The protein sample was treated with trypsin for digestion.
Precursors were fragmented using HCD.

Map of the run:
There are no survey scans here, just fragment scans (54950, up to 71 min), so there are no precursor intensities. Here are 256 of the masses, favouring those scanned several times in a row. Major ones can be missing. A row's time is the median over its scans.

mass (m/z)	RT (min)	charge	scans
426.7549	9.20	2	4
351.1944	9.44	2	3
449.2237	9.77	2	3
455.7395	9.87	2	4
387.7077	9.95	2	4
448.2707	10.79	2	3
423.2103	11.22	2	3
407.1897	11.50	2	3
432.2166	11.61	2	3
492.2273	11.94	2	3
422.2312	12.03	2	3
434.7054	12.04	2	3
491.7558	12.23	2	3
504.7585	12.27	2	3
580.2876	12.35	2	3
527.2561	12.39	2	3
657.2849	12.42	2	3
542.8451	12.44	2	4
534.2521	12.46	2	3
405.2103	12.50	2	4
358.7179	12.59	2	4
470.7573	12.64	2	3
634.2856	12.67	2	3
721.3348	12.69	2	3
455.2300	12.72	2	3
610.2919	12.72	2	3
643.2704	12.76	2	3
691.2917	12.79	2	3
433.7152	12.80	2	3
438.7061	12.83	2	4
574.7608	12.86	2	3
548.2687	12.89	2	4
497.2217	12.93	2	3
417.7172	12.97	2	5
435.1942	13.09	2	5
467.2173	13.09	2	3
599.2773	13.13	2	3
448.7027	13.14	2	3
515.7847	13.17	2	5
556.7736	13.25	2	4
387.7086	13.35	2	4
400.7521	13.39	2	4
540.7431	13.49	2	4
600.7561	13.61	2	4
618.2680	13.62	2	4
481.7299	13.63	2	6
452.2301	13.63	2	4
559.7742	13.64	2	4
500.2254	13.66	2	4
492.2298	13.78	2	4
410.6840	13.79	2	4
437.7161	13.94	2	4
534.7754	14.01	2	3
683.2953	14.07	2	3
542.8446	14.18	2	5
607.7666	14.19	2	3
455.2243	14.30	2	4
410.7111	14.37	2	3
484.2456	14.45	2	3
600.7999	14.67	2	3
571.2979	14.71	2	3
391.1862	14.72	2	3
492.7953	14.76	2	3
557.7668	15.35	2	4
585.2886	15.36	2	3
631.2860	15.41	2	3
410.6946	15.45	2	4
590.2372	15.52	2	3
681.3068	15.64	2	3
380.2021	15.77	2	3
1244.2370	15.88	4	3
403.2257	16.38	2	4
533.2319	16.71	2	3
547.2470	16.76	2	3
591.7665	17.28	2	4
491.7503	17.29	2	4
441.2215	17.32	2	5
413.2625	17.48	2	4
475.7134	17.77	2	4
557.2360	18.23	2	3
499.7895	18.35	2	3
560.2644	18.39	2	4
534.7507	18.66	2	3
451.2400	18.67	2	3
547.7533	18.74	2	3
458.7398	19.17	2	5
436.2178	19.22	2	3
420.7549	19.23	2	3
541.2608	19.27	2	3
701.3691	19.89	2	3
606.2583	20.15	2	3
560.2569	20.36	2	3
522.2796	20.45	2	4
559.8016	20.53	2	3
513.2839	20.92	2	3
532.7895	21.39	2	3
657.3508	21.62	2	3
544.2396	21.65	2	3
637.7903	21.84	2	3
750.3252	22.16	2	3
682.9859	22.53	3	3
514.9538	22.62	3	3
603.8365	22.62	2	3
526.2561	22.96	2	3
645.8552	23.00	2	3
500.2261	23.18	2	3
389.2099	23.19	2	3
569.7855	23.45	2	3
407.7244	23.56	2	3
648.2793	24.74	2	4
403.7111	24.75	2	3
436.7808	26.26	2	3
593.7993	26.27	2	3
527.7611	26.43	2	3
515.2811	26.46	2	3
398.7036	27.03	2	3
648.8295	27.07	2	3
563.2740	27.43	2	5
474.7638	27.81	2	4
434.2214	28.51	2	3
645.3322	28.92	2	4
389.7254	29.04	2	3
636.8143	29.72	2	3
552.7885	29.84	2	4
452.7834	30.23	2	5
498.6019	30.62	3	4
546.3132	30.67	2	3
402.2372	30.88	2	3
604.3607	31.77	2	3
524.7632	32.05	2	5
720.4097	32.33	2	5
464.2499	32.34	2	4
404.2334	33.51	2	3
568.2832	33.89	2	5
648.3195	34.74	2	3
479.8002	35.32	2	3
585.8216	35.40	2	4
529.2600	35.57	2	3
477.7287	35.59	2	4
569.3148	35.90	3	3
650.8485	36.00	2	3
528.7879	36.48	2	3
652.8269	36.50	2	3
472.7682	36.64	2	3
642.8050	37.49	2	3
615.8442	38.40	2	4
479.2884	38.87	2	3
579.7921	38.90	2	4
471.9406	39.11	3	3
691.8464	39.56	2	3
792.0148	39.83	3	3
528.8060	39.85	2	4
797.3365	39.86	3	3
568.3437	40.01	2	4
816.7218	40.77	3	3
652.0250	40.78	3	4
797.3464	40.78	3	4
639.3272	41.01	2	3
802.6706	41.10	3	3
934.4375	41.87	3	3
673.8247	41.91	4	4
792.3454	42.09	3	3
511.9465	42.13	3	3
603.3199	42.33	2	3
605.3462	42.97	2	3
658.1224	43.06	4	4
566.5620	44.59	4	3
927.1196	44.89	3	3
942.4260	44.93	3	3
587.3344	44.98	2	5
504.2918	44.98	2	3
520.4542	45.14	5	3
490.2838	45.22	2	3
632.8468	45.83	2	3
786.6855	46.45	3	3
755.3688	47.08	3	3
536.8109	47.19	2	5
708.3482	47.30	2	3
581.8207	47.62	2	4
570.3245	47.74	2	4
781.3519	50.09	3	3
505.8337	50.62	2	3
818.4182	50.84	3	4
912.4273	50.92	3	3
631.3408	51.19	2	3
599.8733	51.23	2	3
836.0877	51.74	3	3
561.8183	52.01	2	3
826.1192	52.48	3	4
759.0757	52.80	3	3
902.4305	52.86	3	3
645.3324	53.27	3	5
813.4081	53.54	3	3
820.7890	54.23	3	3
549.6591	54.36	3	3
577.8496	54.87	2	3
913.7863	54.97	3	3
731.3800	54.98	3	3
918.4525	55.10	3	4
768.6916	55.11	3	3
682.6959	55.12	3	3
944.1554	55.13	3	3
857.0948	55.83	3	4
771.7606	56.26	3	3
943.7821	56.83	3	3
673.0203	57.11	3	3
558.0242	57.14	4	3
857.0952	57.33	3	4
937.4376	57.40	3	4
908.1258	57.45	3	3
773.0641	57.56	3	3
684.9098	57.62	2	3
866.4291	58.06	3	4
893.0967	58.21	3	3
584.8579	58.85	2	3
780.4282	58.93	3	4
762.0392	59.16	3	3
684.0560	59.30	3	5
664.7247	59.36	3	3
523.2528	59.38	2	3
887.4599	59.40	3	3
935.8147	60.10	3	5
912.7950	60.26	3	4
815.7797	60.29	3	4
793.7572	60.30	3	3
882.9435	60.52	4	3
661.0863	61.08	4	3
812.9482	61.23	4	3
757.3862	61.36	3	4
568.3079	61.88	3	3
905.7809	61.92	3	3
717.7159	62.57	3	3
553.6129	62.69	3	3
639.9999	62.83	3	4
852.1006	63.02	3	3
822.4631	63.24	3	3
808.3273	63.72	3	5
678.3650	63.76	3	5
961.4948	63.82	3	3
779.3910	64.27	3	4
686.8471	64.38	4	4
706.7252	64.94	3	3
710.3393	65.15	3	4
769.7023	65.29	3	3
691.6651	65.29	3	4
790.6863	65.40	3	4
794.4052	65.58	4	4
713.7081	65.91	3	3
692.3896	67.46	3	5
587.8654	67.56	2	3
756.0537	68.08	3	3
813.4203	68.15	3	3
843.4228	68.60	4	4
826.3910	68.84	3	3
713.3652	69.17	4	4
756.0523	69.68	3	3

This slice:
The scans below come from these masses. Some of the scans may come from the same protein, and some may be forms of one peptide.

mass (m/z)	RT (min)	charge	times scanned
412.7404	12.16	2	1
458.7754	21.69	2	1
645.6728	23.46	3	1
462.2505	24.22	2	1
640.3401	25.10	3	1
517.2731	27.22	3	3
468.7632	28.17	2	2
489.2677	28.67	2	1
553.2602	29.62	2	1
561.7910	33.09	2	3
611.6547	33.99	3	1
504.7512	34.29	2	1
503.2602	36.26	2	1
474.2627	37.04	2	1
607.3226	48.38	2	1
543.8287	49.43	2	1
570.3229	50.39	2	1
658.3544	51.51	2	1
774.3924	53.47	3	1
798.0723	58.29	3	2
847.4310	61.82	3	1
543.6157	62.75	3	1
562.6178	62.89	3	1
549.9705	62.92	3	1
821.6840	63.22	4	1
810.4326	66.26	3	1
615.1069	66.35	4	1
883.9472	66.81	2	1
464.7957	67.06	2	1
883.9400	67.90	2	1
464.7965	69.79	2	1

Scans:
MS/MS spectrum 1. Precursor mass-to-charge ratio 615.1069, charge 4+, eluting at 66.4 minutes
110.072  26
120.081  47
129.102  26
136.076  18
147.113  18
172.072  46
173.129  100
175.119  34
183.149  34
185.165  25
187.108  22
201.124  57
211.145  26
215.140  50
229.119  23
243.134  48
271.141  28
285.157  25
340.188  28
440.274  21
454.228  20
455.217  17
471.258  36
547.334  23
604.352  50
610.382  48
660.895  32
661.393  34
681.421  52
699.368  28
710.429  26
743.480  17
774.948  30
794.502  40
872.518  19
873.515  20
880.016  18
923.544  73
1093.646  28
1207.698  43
Interpreted peaks: 175.119 = y1, 440.274 = y3, 610.382 = y5, 681.421 = y6, 794.502 = y7, 923.544 = y8, 1093.646 = y10, 547.334 = y10^2+, 1207.698 = y11, 604.352 = y11^2+, 660.895 = y12^2+, 710.429 = y13^2+, 774.948 = y14^2+, 880.016 = y16^2+, 201.124 = b2, 471.258 = b5, 699.368 = b7, 454.228 = b5-NH3, 173.129 = a2, 172.072 = int(GN), 183.149 = int(PL-CO), 211.145 = int(PL), 215.140 = int(LE-CO), 229.119 = int(ID), 243.134 = int(LE), 271.141 = int(GNV), 285.157 = int(LGN), 340.188 = int(PLE), 455.217 = int(DPLE), 110.072 = immonium H, 661.393 = y12^2+ M+1
Top candidate: SLGNVIDPLEVINGIELAGLHKR, strong

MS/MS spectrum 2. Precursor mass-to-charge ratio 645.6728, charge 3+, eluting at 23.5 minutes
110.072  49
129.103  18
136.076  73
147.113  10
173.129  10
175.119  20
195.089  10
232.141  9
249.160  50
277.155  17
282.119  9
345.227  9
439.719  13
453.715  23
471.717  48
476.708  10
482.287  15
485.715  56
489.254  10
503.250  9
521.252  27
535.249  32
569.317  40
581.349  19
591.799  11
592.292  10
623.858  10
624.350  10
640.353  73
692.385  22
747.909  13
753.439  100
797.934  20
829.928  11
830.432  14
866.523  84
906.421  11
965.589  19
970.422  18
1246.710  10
Interpreted peaks: 175.119 = y1, 232.141 = y2, 345.227 = y3, 482.287 = y4, 569.317 = y5, 640.353 = y6, 753.439 = y7, 866.523 = y8, 965.589 = y9, 1246.710 = y12, 623.858 = y12^2+, 692.385 = y13^2+, 829.928 = y15^2+, 277.155 = b2, 970.422 = b8, 485.715 = b8^2+, 535.249 = b9^2+, 797.934 = y15-CH4SO^2+, 906.421 = b8-CH4SO, 476.708 = b8-H2O^2+, 249.160 = a2, 195.089 = int(HG), 282.119 = int(HGS), 110.072 = immonium H, 136.076 = immonium Y, 830.432 = y15^2+ M+1
Top candidate: YLM[+15.9949]QHGSHVILASHLGR, very strong

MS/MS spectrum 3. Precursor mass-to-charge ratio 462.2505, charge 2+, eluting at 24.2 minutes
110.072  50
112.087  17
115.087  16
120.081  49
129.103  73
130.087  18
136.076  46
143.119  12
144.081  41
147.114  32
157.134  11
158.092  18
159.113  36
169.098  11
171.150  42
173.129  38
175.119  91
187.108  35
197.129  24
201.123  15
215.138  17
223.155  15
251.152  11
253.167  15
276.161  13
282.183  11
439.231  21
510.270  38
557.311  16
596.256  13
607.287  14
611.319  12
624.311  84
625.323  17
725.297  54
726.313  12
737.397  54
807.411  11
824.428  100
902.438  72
Interpreted peaks: 175.119 = y1, 439.231 = y3, 510.270 = y4, 624.311 = y5, 737.397 = y6, 824.428 = y7, 187.108 = b2, 158.092 = y1-NH3, 607.287 = y5-NH3, 169.098 = b2-H2O, 282.183 = b3-H2O, 159.113 = a2, 173.129 = int(SL-CO), 201.123 = int(SL), 112.087 = immonium R-NH3, 136.076 = immonium Y
Top candidate: VSLNAYTR, very strong

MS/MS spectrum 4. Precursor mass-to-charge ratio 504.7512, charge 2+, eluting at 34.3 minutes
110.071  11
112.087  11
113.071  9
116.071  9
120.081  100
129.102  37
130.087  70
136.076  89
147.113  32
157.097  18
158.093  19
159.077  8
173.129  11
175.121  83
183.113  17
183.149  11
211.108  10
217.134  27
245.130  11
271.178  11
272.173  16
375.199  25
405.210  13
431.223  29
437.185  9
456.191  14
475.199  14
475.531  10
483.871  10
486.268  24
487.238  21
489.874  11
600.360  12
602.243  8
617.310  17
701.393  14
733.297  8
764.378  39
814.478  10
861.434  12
Interpreted peaks: 147.113 = y1, 617.310 = y5, 764.378 = y6, 861.434 = y7, 431.223 = y7^2+, 245.130 = b2, 129.102 = y1-H2O, 130.087 = y1-NH3, 217.134 = a2, 120.081 = immonium F
Top candidate: FPFNQPMK, strong

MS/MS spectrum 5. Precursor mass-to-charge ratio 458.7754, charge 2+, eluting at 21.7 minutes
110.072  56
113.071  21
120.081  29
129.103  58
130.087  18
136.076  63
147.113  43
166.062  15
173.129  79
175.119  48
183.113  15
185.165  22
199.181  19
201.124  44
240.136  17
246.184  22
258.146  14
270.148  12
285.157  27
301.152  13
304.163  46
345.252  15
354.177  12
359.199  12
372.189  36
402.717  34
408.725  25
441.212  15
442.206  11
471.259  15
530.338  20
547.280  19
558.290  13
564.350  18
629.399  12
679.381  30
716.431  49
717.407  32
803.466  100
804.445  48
Interpreted peaks: 147.113 = y1, 246.184 = y2, 345.252 = y3, 530.338 = y5, 629.399 = y6, 716.431 = y7, 803.466 = y8, 201.124 = b2, 129.103 = y1-H2O, 130.087 = y1-NH3, 183.113 = b2-H2O, 270.148 = b3-H2O, 173.129 = a2, 285.157 = int(VNA), 301.152 = int(SVN), 372.189 = int(SVNA)
Top candidate: ISSVNAVVK, very strong

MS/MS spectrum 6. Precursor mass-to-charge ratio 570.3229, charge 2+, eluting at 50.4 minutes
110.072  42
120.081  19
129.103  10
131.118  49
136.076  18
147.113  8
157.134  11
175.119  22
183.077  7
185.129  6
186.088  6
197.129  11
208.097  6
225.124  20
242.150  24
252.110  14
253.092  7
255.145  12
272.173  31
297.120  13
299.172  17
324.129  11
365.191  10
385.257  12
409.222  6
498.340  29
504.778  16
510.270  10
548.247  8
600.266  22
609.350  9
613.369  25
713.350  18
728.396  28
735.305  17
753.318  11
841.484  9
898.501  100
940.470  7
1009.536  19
Interpreted peaks: 175.119 = y1, 272.173 = y2, 385.257 = y3, 498.340 = y4, 613.369 = y5, 728.396 = y6, 841.484 = y7, 898.501 = y8, 242.150 = b2, 299.172 = b3, 255.145 = y2-NH3, 1009.536 = y9-NH3, 504.778 = y9-H2O^2+, 225.124 = b2-NH3, 186.088 = int(QG)
Top candidate: LQGLDDIIPR, very strong

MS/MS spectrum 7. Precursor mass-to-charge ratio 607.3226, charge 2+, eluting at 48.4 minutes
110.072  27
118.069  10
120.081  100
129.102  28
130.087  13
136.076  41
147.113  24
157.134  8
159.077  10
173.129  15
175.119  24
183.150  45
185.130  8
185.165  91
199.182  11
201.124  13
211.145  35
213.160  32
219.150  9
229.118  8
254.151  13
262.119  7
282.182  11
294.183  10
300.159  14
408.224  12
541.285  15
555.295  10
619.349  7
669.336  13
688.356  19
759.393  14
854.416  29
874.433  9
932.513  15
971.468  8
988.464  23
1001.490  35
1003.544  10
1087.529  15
Interpreted peaks: 147.113 = y1, 294.183 = y2, 408.224 = y3, 555.295 = y4, 669.336 = y5, 854.416 = y7, 1001.490 = y8, 213.160 = b2, 129.102 = y1-H2O, 130.087 = y1-NH3, 185.165 = a2, 262.119 = int(NF), 120.081 = immonium F
Top candidate: LVFGQNFNFK, very strong

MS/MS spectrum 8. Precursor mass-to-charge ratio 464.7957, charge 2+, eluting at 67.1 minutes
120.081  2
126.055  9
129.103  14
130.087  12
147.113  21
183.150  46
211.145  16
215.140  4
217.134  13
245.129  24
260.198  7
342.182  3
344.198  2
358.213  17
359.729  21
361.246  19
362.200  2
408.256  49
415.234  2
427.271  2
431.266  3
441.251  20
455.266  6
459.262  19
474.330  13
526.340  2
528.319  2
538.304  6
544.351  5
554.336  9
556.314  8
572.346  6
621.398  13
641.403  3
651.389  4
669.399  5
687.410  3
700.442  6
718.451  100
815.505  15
Interpreted peaks: 147.113 = y1, 260.198 = y2, 361.246 = y3, 474.330 = y4, 621.398 = y5, 718.451 = y6, 359.729 = y6^2+, 815.505 = y7, 408.256 = y7^2+, 211.145 = b2, 455.266 = b4, 669.399 = b6, 129.103 = y1-H2O, 130.087 = y1-NH3, 700.442 = y6-H2O, 651.389 = b6-H2O, 183.150 = a2, 427.271 = a4, 641.403 = a6, 215.140 = int(LT), 217.134 = int(PF-CO), 245.129 = int(PF), 342.182 = int(PPF), 358.213 = int(PFL), 459.262 = int(PFLT), 556.314 = int(PPFLT), 572.346 = int(PFLTL), 120.081 = immonium F
Top candidate: LPPFLTLK, very strong

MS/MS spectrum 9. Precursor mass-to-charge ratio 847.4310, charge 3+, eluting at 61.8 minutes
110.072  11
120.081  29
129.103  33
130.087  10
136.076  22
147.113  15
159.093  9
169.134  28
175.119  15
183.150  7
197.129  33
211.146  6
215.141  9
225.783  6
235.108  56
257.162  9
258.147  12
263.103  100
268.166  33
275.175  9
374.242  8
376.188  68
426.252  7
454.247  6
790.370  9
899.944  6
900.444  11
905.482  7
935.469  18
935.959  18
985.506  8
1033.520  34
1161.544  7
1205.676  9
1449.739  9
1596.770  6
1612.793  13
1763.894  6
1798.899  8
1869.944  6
Interpreted peaks: 147.113 = y1, 275.175 = y2, 374.242 = y3, 1205.676 = y11, 1449.739 = y13, 1612.793 = y14, 1798.899 = y15, 899.944 = y15^2+, 1869.944 = y16, 935.469 = y16^2+, 1033.520 = y18^2+, 263.103 = b2, 376.188 = b3, 129.103 = y1-H2O, 130.087 = y1-NH3, 257.162 = y2-H2O, 258.147 = y2-NH3, 235.108 = a2, 169.134 = int(VP-CO), 197.129 = int(VP), 215.141 = int(TI), 268.166 = int(PVA), 454.247 = int(PVAW), 120.081 = immonium F, 136.076 = immonium Y, 159.093 = immonium W, 900.444 = y15^2+ M+1
Top candidate: DFLVPVAWYEDGSRPGYTIVQK, very strong

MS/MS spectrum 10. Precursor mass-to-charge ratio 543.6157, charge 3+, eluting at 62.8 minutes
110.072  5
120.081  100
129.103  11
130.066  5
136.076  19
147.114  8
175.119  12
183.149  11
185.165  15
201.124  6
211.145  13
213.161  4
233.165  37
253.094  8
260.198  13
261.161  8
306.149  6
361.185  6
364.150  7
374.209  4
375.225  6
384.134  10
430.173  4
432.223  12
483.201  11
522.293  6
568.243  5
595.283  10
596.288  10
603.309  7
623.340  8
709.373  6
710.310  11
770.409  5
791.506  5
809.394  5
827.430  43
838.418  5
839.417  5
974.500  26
Interpreted peaks: 175.119 = y1, 361.185 = y3, 432.223 = y4, 595.283 = y5, 710.310 = y6, 213.161 = b2, 185.165 = a2, 306.149 = int(YAA), 374.209 = int(PLY), 120.081 = immonium F, 136.076 = immonium Y
Top candidate: VIPLYSFVDYAADR, very strong
Probably co-isolated: IFGFTFDLK (2+), giving 147.114 = y1, 260.198 = y2, 261.161 = b2, 375.225 = y3, 522.293 = y4, 623.340 = y5, 770.409 = y6, 827.430 = y7, 974.500 = y8

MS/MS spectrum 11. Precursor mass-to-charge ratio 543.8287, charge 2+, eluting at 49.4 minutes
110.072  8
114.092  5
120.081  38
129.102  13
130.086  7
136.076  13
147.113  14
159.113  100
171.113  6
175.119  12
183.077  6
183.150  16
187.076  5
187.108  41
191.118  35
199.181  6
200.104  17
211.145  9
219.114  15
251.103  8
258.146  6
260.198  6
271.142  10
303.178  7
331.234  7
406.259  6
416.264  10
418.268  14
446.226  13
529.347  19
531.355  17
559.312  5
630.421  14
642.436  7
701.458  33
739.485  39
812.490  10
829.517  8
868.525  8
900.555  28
Interpreted peaks: 147.113 = y1, 260.198 = y2, 331.234 = y3, 418.268 = y4, 531.355 = y5, 630.421 = y6, 701.458 = y7, 829.517 = y8, 900.555 = y9, 187.108 = b2, 258.146 = b3, 129.102 = y1-H2O, 130.086 = y1-NH3, 812.490 = y8-NH3, 406.259 = y8-H2O^2+, 159.113 = a2, 171.113 = int(VA), 200.104 = int(AQ), 271.142 = int(AQA)
Top candidate: SVAQAVLSALK, very strong
Probably co-isolated: AFEPILLAGR (2+), giving 175.119 = y1, 219.114 = b2, 303.178 = y3, 416.264 = y4, 529.347 = y5, 642.436 = y6, 739.485 = y7, 868.525 = y8

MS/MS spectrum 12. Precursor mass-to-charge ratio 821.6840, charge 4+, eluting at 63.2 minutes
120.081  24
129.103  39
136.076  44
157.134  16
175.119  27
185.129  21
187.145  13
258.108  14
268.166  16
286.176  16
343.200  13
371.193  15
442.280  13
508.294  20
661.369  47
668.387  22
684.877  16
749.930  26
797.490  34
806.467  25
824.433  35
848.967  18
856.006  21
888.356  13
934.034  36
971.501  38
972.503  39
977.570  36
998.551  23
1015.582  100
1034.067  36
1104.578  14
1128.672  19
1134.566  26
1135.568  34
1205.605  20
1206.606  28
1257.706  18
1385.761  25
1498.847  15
Interpreted peaks: 175.119 = y1, 668.387 = y6, 1015.582 = y9, 508.294 = y9^2+, 1128.672 = y10, 1257.706 = y11, 1385.761 = y12, 1498.847 = y13, 749.930 = y13^2+, 806.467 = y14^2+, 856.006 = y15^2+, 934.034 = y17^2+, 977.570 = y18^2+, 888.356 = b9, 998.551 = y9-NH3, 684.877 = y12-NH3^2+, 258.108 = int(QE), 343.200 = int(VTAA), 371.193 = int(LQE)
Top candidate: ADGDEEVTAAGSNISGVVLLQELPHLSHLGVR, strong

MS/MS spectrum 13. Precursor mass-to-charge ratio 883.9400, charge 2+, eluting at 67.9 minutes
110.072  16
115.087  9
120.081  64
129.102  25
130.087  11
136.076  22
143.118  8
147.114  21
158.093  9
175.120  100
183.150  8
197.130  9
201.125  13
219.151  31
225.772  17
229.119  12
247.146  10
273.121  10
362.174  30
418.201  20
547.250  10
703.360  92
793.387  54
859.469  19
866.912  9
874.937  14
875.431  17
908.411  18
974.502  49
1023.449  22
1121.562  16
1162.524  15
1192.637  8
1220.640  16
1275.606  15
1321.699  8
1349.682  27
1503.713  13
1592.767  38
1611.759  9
Interpreted peaks: 175.120 = y1, 418.201 = y3, 547.250 = y4, 793.387 = y6, 908.411 = y7, 1023.449 = y8, 703.360 = y11^2+, 247.146 = b2, 362.174 = b3, 859.469 = b7, 974.502 = b8, 1121.562 = b9, 1220.640 = b10, 1349.682 = b11, 1592.767 = b13, 158.093 = y1-NH3, 273.121 = y2-NH3, 1162.524 = y9-NH3, 1275.606 = y10-NH3, 1503.713 = y12-NH3, 219.151 = a2, 1192.637 = a10, 874.937 = prec-H2O^2+, 875.431 = prec-NH3^2+, 201.125 = int(DL-CO), 229.119 = int(DL), 120.081 = immonium F
Top candidate: FVDLLRDDFVEQDR, very strong

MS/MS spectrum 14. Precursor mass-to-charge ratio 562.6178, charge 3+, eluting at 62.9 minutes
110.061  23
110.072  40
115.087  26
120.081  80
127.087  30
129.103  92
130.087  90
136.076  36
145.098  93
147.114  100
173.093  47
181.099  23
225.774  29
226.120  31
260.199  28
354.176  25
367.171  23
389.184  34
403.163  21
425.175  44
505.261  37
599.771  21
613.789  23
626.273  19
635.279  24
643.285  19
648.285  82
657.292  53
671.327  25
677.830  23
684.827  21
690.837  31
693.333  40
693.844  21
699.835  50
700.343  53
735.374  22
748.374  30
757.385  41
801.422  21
Interpreted peaks: 147.114 = y1, 260.199 = y2, 757.385 = y13^2+, 505.261 = y13^3+, 173.093 = b2, 129.103 = y1-H2O, 130.087 = y1-NH3, 700.343 = y12-NH3^2+, 748.374 = y13-H2O^2+, 145.098 = a2, 354.176 = int(PQQ), 136.076 = immonium Y
Top candidate: ATPQQVADYTLSLLK plus a calcium ion in place of two protons (+37.947 Da), site not determined, weak

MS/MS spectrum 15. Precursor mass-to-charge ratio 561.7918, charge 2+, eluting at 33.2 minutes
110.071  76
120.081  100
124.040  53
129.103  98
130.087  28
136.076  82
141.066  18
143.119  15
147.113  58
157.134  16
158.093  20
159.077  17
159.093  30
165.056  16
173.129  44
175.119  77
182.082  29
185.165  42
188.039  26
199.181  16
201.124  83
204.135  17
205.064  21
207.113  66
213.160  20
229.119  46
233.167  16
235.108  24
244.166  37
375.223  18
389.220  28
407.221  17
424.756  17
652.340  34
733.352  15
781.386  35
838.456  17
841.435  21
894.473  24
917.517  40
Interpreted peaks: 175.119 = y1, 652.340 = y5, 781.386 = y6, 894.473 = y7, 229.119 = b2, 158.093 = y1-NH3, 201.124 = a2, 120.081 = immonium F
Top candidate: DLLEFKSDR, moderate

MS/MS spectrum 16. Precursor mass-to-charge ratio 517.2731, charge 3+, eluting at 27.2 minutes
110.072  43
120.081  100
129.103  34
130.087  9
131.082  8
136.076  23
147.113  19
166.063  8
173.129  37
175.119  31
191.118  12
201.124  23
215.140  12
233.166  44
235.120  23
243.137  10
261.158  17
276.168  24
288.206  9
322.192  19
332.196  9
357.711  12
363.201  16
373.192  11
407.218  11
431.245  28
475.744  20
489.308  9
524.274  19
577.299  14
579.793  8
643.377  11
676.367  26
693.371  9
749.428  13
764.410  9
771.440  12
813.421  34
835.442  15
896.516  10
Interpreted peaks: 175.119 = y1, 363.201 = y3, 577.299 = y5, 676.367 = y6, 813.421 = y7, 407.218 = y7^2+, 475.744 = y8^2+, 524.274 = y9^2+, 261.158 = b2, 579.793 = y10-H2O^2+, 693.371 = y12-NH3^2+, 233.166 = a2, 215.140 = int(IE-CO), 235.120 = int(PH), 243.137 = int(IE), 110.072 = immonium H, 120.081 = immonium F
Top candidate: FIIEPHHVVDTSR, very strong

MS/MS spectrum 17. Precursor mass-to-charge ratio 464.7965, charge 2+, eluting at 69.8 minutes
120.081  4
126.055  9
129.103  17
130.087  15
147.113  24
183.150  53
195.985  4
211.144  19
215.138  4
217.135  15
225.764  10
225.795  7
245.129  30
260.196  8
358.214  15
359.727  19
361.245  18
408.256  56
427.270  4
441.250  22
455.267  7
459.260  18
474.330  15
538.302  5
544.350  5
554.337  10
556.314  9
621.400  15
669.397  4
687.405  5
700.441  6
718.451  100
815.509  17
The same precursor as scan 8, but 3 min later. Recurring here: scan 8's y2, y3, y4, y5, y6, y6^2+, y7 and y7^2+.
Interpreted peaks: 147.113 = y1, 260.196 = y2, 361.245 = y3, 474.330 = y4, 621.400 = y5, 718.451 = y6, 359.727 = y6^2+, 815.509 = y7, 408.256 = y7^2+, 211.144 = b2, 455.267 = b4, 669.397 = b6, 129.103 = y1-H2O, 130.087 = y1-NH3, 700.441 = y6-H2O, 183.150 = a2, 427.270 = a4, 215.138 = int(LT), 217.135 = int(PF-CO), 245.129 = int(PF), 358.214 = int(PFL), 459.260 = int(PFLT), 556.314 = int(PPFLT), 120.081 = immonium F
Top candidate: LPPFLTLK, very strong

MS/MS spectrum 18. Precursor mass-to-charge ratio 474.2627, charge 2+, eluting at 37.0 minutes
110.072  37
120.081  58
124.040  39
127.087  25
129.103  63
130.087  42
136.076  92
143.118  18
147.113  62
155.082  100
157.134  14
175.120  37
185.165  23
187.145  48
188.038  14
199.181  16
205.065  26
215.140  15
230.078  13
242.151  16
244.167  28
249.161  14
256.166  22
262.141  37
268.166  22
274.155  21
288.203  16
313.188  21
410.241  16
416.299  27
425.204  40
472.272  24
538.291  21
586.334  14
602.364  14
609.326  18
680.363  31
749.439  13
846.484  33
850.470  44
Interpreted peaks: 147.113 = y1, 262.141 = y2, 425.204 = y3, 538.291 = y4, 609.326 = y5, 680.363 = y6, 850.470 = y8, 155.082 = b2, 268.166 = b3, 410.241 = b5, 129.103 = y1-H2O, 130.087 = y1-NH3, 127.087 = a2, 242.151 = int(GIA), 256.166 = int(IAA), 313.188 = int(GIAA), 136.076 = immonium Y
Top candidate: PGIAALYDK, very strong

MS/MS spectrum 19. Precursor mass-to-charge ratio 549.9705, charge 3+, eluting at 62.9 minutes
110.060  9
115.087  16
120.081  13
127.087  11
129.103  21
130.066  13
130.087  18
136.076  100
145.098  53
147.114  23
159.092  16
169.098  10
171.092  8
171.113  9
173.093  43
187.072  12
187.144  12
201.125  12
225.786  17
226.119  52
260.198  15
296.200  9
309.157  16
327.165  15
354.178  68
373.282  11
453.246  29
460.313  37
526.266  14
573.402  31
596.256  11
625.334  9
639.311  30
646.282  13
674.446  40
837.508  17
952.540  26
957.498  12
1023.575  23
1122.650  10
Interpreted peaks: 147.114 = y1, 260.198 = y2, 373.282 = y3, 187.144 = y3^2+, 460.313 = y4, 573.402 = y5, 674.446 = y6, 837.508 = y7, 952.540 = y8, 1023.575 = y9, 1122.650 = y10, 173.093 = b2, 526.266 = b5, 625.334 = b6, 129.103 = y1-H2O, 130.087 = y1-NH3, 145.098 = a2, 171.113 = int(VA), 187.072 = int(AD), 201.125 = int(LS), 226.119 = int(PQ), 309.157 = int(TPQ-H2O), 327.165 = int(TPQ), 354.178 = int(PQQ), 453.246 = int(PQQV), 639.311 = int(PQQVAD), 136.076 = immonium Y
Top candidate: ATPQQVADYTLSLLK, very strong

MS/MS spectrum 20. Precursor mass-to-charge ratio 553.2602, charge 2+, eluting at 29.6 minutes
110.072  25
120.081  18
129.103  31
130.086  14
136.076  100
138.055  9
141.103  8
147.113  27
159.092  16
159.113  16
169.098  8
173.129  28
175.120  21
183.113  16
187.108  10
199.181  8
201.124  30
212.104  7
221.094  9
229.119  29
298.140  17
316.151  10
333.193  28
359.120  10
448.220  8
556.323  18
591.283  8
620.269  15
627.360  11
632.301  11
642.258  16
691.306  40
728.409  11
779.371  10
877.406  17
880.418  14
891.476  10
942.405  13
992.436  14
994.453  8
Interpreted peaks: 147.113 = y1, 333.193 = y2, 448.220 = y3, 620.269 = y5, 691.306 = y6, 877.406 = y8, 992.436 = y9, 229.119 = b2, 316.151 = b3, 129.103 = y1-H2O, 130.086 = y1-NH3, 298.140 = b3-H2O, 201.124 = a2, 359.120 = int(AGDD), 159.092 = immonium W
Top candidate: LDSVAGDDWK, very strong
Probably co-isolated: VDYTAPNIGR (2+), giving 175.120 = y1, 556.323 = y5, 627.360 = y6, 728.409 = y7, 891.476 = y8

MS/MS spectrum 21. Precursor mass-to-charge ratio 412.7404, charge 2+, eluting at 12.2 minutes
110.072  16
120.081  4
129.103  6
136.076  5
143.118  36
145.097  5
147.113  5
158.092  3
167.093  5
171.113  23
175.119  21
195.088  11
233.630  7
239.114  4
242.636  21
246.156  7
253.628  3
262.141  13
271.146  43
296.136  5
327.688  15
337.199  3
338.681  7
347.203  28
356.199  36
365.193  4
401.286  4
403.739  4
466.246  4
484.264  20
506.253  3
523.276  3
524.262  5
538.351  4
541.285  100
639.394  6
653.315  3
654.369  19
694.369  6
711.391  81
Interpreted peaks: 175.119 = y1, 246.156 = y2, 347.203 = y3, 484.264 = y4, 242.636 = y4^2+, 541.285 = y5, 271.146 = y5^2+, 654.369 = y6, 327.688 = y6^2+, 711.391 = y7, 356.199 = y7^2+, 171.113 = b2, 158.092 = y1-NH3, 233.630 = y4-H2O^2+, 523.276 = y5-H2O, 524.262 = y5-NH3, 262.141 = y5-H2O^2+, 694.369 = y7-NH3, 143.118 = a2, 403.739 = prec-H2O^2+, 167.093 = int(GH-CO), 195.088 = int(GH), 239.114 = int(HT), 296.136 = int(GHT), 365.193 = int(GIGH), 110.072 = immonium H
Top candidate: IGIGHTAR, very strong

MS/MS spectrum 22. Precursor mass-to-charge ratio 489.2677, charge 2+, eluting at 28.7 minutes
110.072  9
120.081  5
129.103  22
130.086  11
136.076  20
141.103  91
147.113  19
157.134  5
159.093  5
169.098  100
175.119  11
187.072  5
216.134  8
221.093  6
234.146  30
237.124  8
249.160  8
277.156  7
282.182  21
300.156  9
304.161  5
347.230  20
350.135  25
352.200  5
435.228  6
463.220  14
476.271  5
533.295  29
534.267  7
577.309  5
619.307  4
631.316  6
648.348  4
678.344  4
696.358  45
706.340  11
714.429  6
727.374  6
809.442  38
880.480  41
Interpreted peaks: 147.113 = y1, 234.146 = y2, 347.230 = y3, 476.271 = y4, 533.295 = y5, 696.358 = y6, 809.442 = y7, 880.480 = y8, 169.098 = b2, 282.182 = b3, 631.316 = b6, 129.103 = y1-H2O, 130.086 = y1-NH3, 216.134 = y2-H2O, 678.344 = y6-H2O, 141.103 = a2, 187.072 = int(GE), 221.093 = int(YG), 249.160 = int(LY-CO), 277.156 = int(LY), 300.156 = int(GEL), 350.135 = int(YGE), 463.220 = int(LYGE), 136.076 = immonium Y
Top candidate: PALYGELSK, very strong

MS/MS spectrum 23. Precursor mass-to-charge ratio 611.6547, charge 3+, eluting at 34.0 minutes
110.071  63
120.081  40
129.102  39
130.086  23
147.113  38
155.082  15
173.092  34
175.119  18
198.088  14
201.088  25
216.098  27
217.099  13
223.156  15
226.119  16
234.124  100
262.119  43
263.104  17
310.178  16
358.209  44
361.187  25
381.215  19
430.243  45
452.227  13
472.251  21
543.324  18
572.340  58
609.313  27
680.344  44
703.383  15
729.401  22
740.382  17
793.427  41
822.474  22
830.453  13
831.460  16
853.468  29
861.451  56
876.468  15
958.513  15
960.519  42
Interpreted peaks: 147.113 = y1, 358.209 = y4, 472.251 = y5, 609.313 = y6, 793.427 = y8, 216.098 = b2, 452.227 = b4, 680.344 = b6, 129.102 = y1-H2O, 130.086 = y1-NH3, 876.468 = y9-CH4SO, 198.088 = b2-H2O, 110.071 = immonium H
Top candidate: NTVHIDVIM[+15.9949]LAHNPGGK isolated at M+1, very strong

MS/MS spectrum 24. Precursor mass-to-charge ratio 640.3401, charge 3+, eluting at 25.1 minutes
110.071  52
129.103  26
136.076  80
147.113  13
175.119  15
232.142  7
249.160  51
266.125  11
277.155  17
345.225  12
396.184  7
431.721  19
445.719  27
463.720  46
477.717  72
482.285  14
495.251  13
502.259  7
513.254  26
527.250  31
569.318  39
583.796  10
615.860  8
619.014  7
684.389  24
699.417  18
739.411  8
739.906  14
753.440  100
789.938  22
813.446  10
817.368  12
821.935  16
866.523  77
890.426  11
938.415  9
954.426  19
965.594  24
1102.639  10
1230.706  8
Relative to scan 2, this peptide measures about 16.00 Da lighter. Recurring here: scan 2's y1, y2, y3, y4, y5, y7, y8 and y9. Shifted by that mass, divided by the ion's charge: that scan's b8 to 954.426, b8^2+ to 477.717, b9^2+ to 527.250, y15^2+ to 821.935.
Interpreted peaks: 175.119 = y1, 232.142 = y2, 345.225 = y3, 482.285 = y4, 569.318 = y5, 753.440 = y7, 866.523 = y8, 965.594 = y9, 821.935 = y15^2+, 277.155 = b2, 817.368 = b7, 954.426 = b8, 477.717 = b8^2+, 527.250 = b9^2+, 583.796 = b10^2+, 249.160 = a2, 266.125 = int(QH), 110.071 = immonium H, 136.076 = immonium Y
Top candidate: YLMQHGSHVILASHLGR, very strong

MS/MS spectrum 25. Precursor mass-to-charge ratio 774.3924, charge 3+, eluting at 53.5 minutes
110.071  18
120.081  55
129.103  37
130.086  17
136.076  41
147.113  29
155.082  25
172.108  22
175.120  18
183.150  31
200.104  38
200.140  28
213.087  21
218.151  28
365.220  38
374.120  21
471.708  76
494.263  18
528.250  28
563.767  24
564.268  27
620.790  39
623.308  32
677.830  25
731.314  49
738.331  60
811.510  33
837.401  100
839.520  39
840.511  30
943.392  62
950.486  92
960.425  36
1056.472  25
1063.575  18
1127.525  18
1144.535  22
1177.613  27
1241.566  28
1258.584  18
Interpreted peaks: 147.113 = y1, 218.151 = y2, 365.220 = y3, 494.263 = y4, 623.308 = y5, 738.331 = y6, 837.401 = y7, 950.486 = y8, 1063.575 = y9, 1177.613 = y10, 200.104 = b2, 960.425 = b8, 1144.535 = b10, 1258.584 = b11, 129.103 = y1-H2O, 130.086 = y1-NH3, 200.140 = y2-H2O, 731.314 = b6-NH3, 943.392 = b8-NH3, 471.708 = b8-H2O^2+, 1056.472 = b9-NH3, 528.250 = b9-H2O^2+, 1127.525 = b10-NH3, 563.767 = b10-H2O^2+, 564.268 = b10-NH3^2+, 1241.566 = b11-NH3, 620.790 = b11-H2O^2+, 677.830 = b12-NH3^2+, 172.108 = a2, 213.087 = int(PD), 374.120 = int(DEE), 120.081 = immonium F, 136.076 = immonium Y
Top candidate: QAYDRNPDLANLLVDEEFAK, strong

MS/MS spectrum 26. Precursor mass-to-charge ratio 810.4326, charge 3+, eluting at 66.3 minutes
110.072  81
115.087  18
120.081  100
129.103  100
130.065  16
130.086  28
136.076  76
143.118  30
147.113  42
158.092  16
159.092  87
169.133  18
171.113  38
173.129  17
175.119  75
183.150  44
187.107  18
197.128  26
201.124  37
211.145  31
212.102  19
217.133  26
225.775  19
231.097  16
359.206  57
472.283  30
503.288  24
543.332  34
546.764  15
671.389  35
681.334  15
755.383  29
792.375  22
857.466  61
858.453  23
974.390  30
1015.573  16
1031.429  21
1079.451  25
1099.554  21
Interpreted peaks: 175.119 = y1, 359.206 = y3, 472.283 = y4, 543.332 = y5, 671.389 = y6, 857.466 = y7, 755.383 = b6, 158.092 = y1-NH3, 173.129 = int(VT-CO), 183.150 = int(LP-CO), 201.124 = int(VT), 211.145 = int(LP), 231.097 = int(TE), 110.072 = immonium H, 120.081 = immonium F, 159.092 = immonium W
Top candidate: LLHPFM[+15.9949]PFVTEELWQALPSR isolated at M+2, moderate

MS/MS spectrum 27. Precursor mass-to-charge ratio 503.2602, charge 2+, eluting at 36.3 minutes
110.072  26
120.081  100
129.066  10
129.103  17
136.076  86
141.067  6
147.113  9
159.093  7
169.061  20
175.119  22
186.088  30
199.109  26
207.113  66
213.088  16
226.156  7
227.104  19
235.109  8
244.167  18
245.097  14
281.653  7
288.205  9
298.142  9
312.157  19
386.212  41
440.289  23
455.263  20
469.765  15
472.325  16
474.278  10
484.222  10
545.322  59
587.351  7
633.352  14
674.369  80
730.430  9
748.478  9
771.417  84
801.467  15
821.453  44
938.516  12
Interpreted peaks: 175.119 = y1, 288.205 = y2, 474.278 = y3, 545.322 = y4, 674.369 = y5, 771.417 = y6, 386.212 = y6^2+, 235.109 = b2, 207.113 = a2, 199.109 = int(PE-CO), 227.104 = int(PE), 298.142 = int(PEA), 484.222 = int(PEAW), 136.076 = immonium Y, 159.093 = immonium W
Top candidate: AYPEAWIR, very strong

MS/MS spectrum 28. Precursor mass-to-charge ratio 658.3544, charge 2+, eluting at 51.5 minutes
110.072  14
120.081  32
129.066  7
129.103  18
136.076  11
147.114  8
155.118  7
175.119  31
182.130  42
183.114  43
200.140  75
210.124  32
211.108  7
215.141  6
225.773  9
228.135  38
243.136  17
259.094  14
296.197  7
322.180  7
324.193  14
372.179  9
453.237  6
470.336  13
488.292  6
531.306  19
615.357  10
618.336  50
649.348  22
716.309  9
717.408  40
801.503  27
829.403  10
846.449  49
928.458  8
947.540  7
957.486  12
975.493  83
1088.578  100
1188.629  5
Interpreted peaks: 175.119 = y1, 531.306 = y4, 618.336 = y5, 717.408 = y6, 846.449 = y7, 975.493 = y8, 1088.578 = y9, 228.135 = b2, 957.486 = y8-H2O, 210.124 = b2-H2O, 211.108 = b2-NH3, 324.193 = b3-NH3, 453.237 = b4-NH3, 200.140 = a2, 649.348 = prec-H2O^2+, 215.141 = int(IE-CO), 243.136 = int(IE), 259.094 = int(EE), 372.179 = int(IEE)
Top candidate: QVIEEVSGWLR, very strong
Probably co-isolated: SPASGGQMLVFVPPHPLIK (3+), giving 147.114 = y1, 470.336 = y4, 716.309 = b8, 801.503 = y7, 928.458 = b10

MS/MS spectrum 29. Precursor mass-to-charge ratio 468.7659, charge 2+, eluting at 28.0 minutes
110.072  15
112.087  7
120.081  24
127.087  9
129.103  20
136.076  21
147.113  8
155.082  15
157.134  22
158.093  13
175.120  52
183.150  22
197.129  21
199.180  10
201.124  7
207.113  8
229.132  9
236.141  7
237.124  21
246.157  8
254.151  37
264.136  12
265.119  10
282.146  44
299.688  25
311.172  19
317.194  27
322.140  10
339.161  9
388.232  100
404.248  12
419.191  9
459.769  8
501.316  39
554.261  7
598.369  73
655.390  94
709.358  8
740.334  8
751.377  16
Interpreted peaks: 175.120 = y1, 246.157 = y2, 317.194 = y3, 388.232 = y4, 501.316 = y5, 598.369 = y6, 299.688 = y6^2+, 655.390 = y7, 282.146 = b3, 158.093 = y1-NH3, 229.132 = y2-NH3, 264.136 = b3-H2O, 254.151 = a3, 127.087 = int(GP-CO), 155.082 = int(GP), 112.087 = immonium R-NH3
Top candidate: GE[-18.0106]LGPIAAAR, strong

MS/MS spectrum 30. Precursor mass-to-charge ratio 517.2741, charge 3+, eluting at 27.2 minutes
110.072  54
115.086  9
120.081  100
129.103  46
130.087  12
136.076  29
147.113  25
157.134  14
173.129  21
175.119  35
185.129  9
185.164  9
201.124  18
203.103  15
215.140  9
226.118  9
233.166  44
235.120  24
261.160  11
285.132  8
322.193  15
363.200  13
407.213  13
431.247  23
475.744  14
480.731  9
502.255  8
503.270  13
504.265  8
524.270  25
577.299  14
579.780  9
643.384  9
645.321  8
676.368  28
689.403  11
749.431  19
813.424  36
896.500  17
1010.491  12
Same precursor as scan 16 and at about the same time. The peaks in common include that scan's y1, y3, y5, y6, y7, y7^2+, y8^2+ and y9^2+.
Interpreted peaks: 175.119 = y1, 363.200 = y3, 577.299 = y5, 676.368 = y6, 813.424 = y7, 407.213 = y7^2+, 475.744 = y8^2+, 524.270 = y9^2+, 261.160 = b2, 579.780 = y10-H2O^2+, 233.166 = a2, 235.120 = int(PH), 110.072 = immonium H, 120.081 = immonium F
Top candidate: FIIEPHHVVDTSR, very strong

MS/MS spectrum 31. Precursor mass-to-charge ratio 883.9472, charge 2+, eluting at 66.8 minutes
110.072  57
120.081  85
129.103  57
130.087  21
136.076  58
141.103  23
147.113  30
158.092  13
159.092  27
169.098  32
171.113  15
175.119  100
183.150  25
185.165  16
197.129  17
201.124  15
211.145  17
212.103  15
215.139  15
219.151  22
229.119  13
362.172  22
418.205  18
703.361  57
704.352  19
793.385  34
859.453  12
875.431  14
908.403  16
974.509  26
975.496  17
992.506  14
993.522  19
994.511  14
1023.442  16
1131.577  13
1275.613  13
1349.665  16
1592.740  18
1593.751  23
The same precursor as scan 13. Recurring here: scan 13's b11, b13, y1, y3, y6, y7, y8 and y11^2+.
Interpreted peaks: 175.119 = y1, 418.205 = y3, 793.385 = y6, 908.403 = y7, 1023.442 = y8, 703.361 = y11^2+, 362.172 = b3, 859.453 = b7, 974.509 = b8, 1349.665 = b11, 1592.740 = b13, 158.092 = y1-NH3, 1275.613 = y10-NH3, 219.151 = a2, 875.431 = prec-NH3^2+, 201.124 = int(DL-CO), 229.119 = int(DL), 120.081 = immonium F, 1593.751 = b13 M+1
Top candidate: FVDLLRDDFVEQDR, moderate

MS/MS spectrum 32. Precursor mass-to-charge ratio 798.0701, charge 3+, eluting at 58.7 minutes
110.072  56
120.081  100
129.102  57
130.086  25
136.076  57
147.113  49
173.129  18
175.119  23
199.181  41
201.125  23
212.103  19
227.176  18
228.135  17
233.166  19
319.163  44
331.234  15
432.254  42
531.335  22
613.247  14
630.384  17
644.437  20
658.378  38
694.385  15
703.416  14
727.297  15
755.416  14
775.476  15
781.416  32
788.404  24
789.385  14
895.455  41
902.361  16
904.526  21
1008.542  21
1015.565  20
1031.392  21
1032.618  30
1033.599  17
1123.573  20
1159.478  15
Interpreted peaks: 147.113 = y1, 319.163 = y3, 432.254 = y4, 694.385 = y6, 781.416 = y7, 895.455 = y8, 1008.542 = y9, 1123.573 = y10, 227.176 = b2, 658.378 = b5, 755.416 = b6, 129.102 = y1-H2O, 130.086 = y1-NH3, 199.181 = a2, 630.384 = a5, 212.103 = int(PN), 228.135 = int(LN), 110.072 = immonium H, 120.081 = immonium F, 136.076 = immonium Y
Top candidate: LLFHFPPNSDTDLNSYVIGDK, strong

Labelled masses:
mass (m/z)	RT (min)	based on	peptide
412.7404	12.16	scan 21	IGIGHTAR
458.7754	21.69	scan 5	ISSVNAVVK
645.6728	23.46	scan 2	YLM[+15.9949]QHGSHVILASHLGR
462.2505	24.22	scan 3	VSLNAYTR
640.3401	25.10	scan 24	YLMQHGSHVILASHLGR
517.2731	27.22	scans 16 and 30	FIIEPHHVVDTSR
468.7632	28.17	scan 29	GE[-18.0106]LGPIAAAR
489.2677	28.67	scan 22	PALYGELSK
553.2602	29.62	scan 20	LDSVAGDDWK
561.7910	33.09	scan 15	DLLEFKSDR (uncertain)
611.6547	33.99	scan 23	NTVHIDVIM[+15.9949]LAHNPGGK isolated at M+1
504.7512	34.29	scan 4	FPFNQPMK
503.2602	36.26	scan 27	AYPEAWIR
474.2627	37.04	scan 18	PGIAALYDK
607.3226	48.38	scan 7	LVFGQNFNFK
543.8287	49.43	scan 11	SVAQAVLSALK
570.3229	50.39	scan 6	LQGLDDIIPR
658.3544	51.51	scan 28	QVIEEVSGWLR
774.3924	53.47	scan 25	QAYDRNPDLANLLVDEEFAK
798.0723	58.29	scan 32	LLFHFPPNSDTDLNSYVIGDK
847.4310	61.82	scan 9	DFLVPVAWYEDGSRPGYTIVQK
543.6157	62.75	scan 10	VIPLYSFVDYAADR
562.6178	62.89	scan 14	ATPQQVADYTLSLLK with a calcium ion in place of two protons (+37.947 Da) (unlocalised) (only a guess)
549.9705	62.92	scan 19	ATPQQVADYTLSLLK
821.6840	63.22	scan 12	ADGDEEVTAAGSNISGVVLLQELPHLSHLGVR
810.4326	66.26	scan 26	LLHPFM[+15.9949]PFVTEELWQALPSR isolated at M+2 (uncertain)
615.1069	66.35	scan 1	SLGNVIDPLEVINGIELAGLHKR
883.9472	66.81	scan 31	FVDLLRDDFVEQDR (uncertain)
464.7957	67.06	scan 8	LPPFLTLK
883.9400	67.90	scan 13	FVDLLRDDFVEQDR
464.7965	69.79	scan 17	LPPFLTLK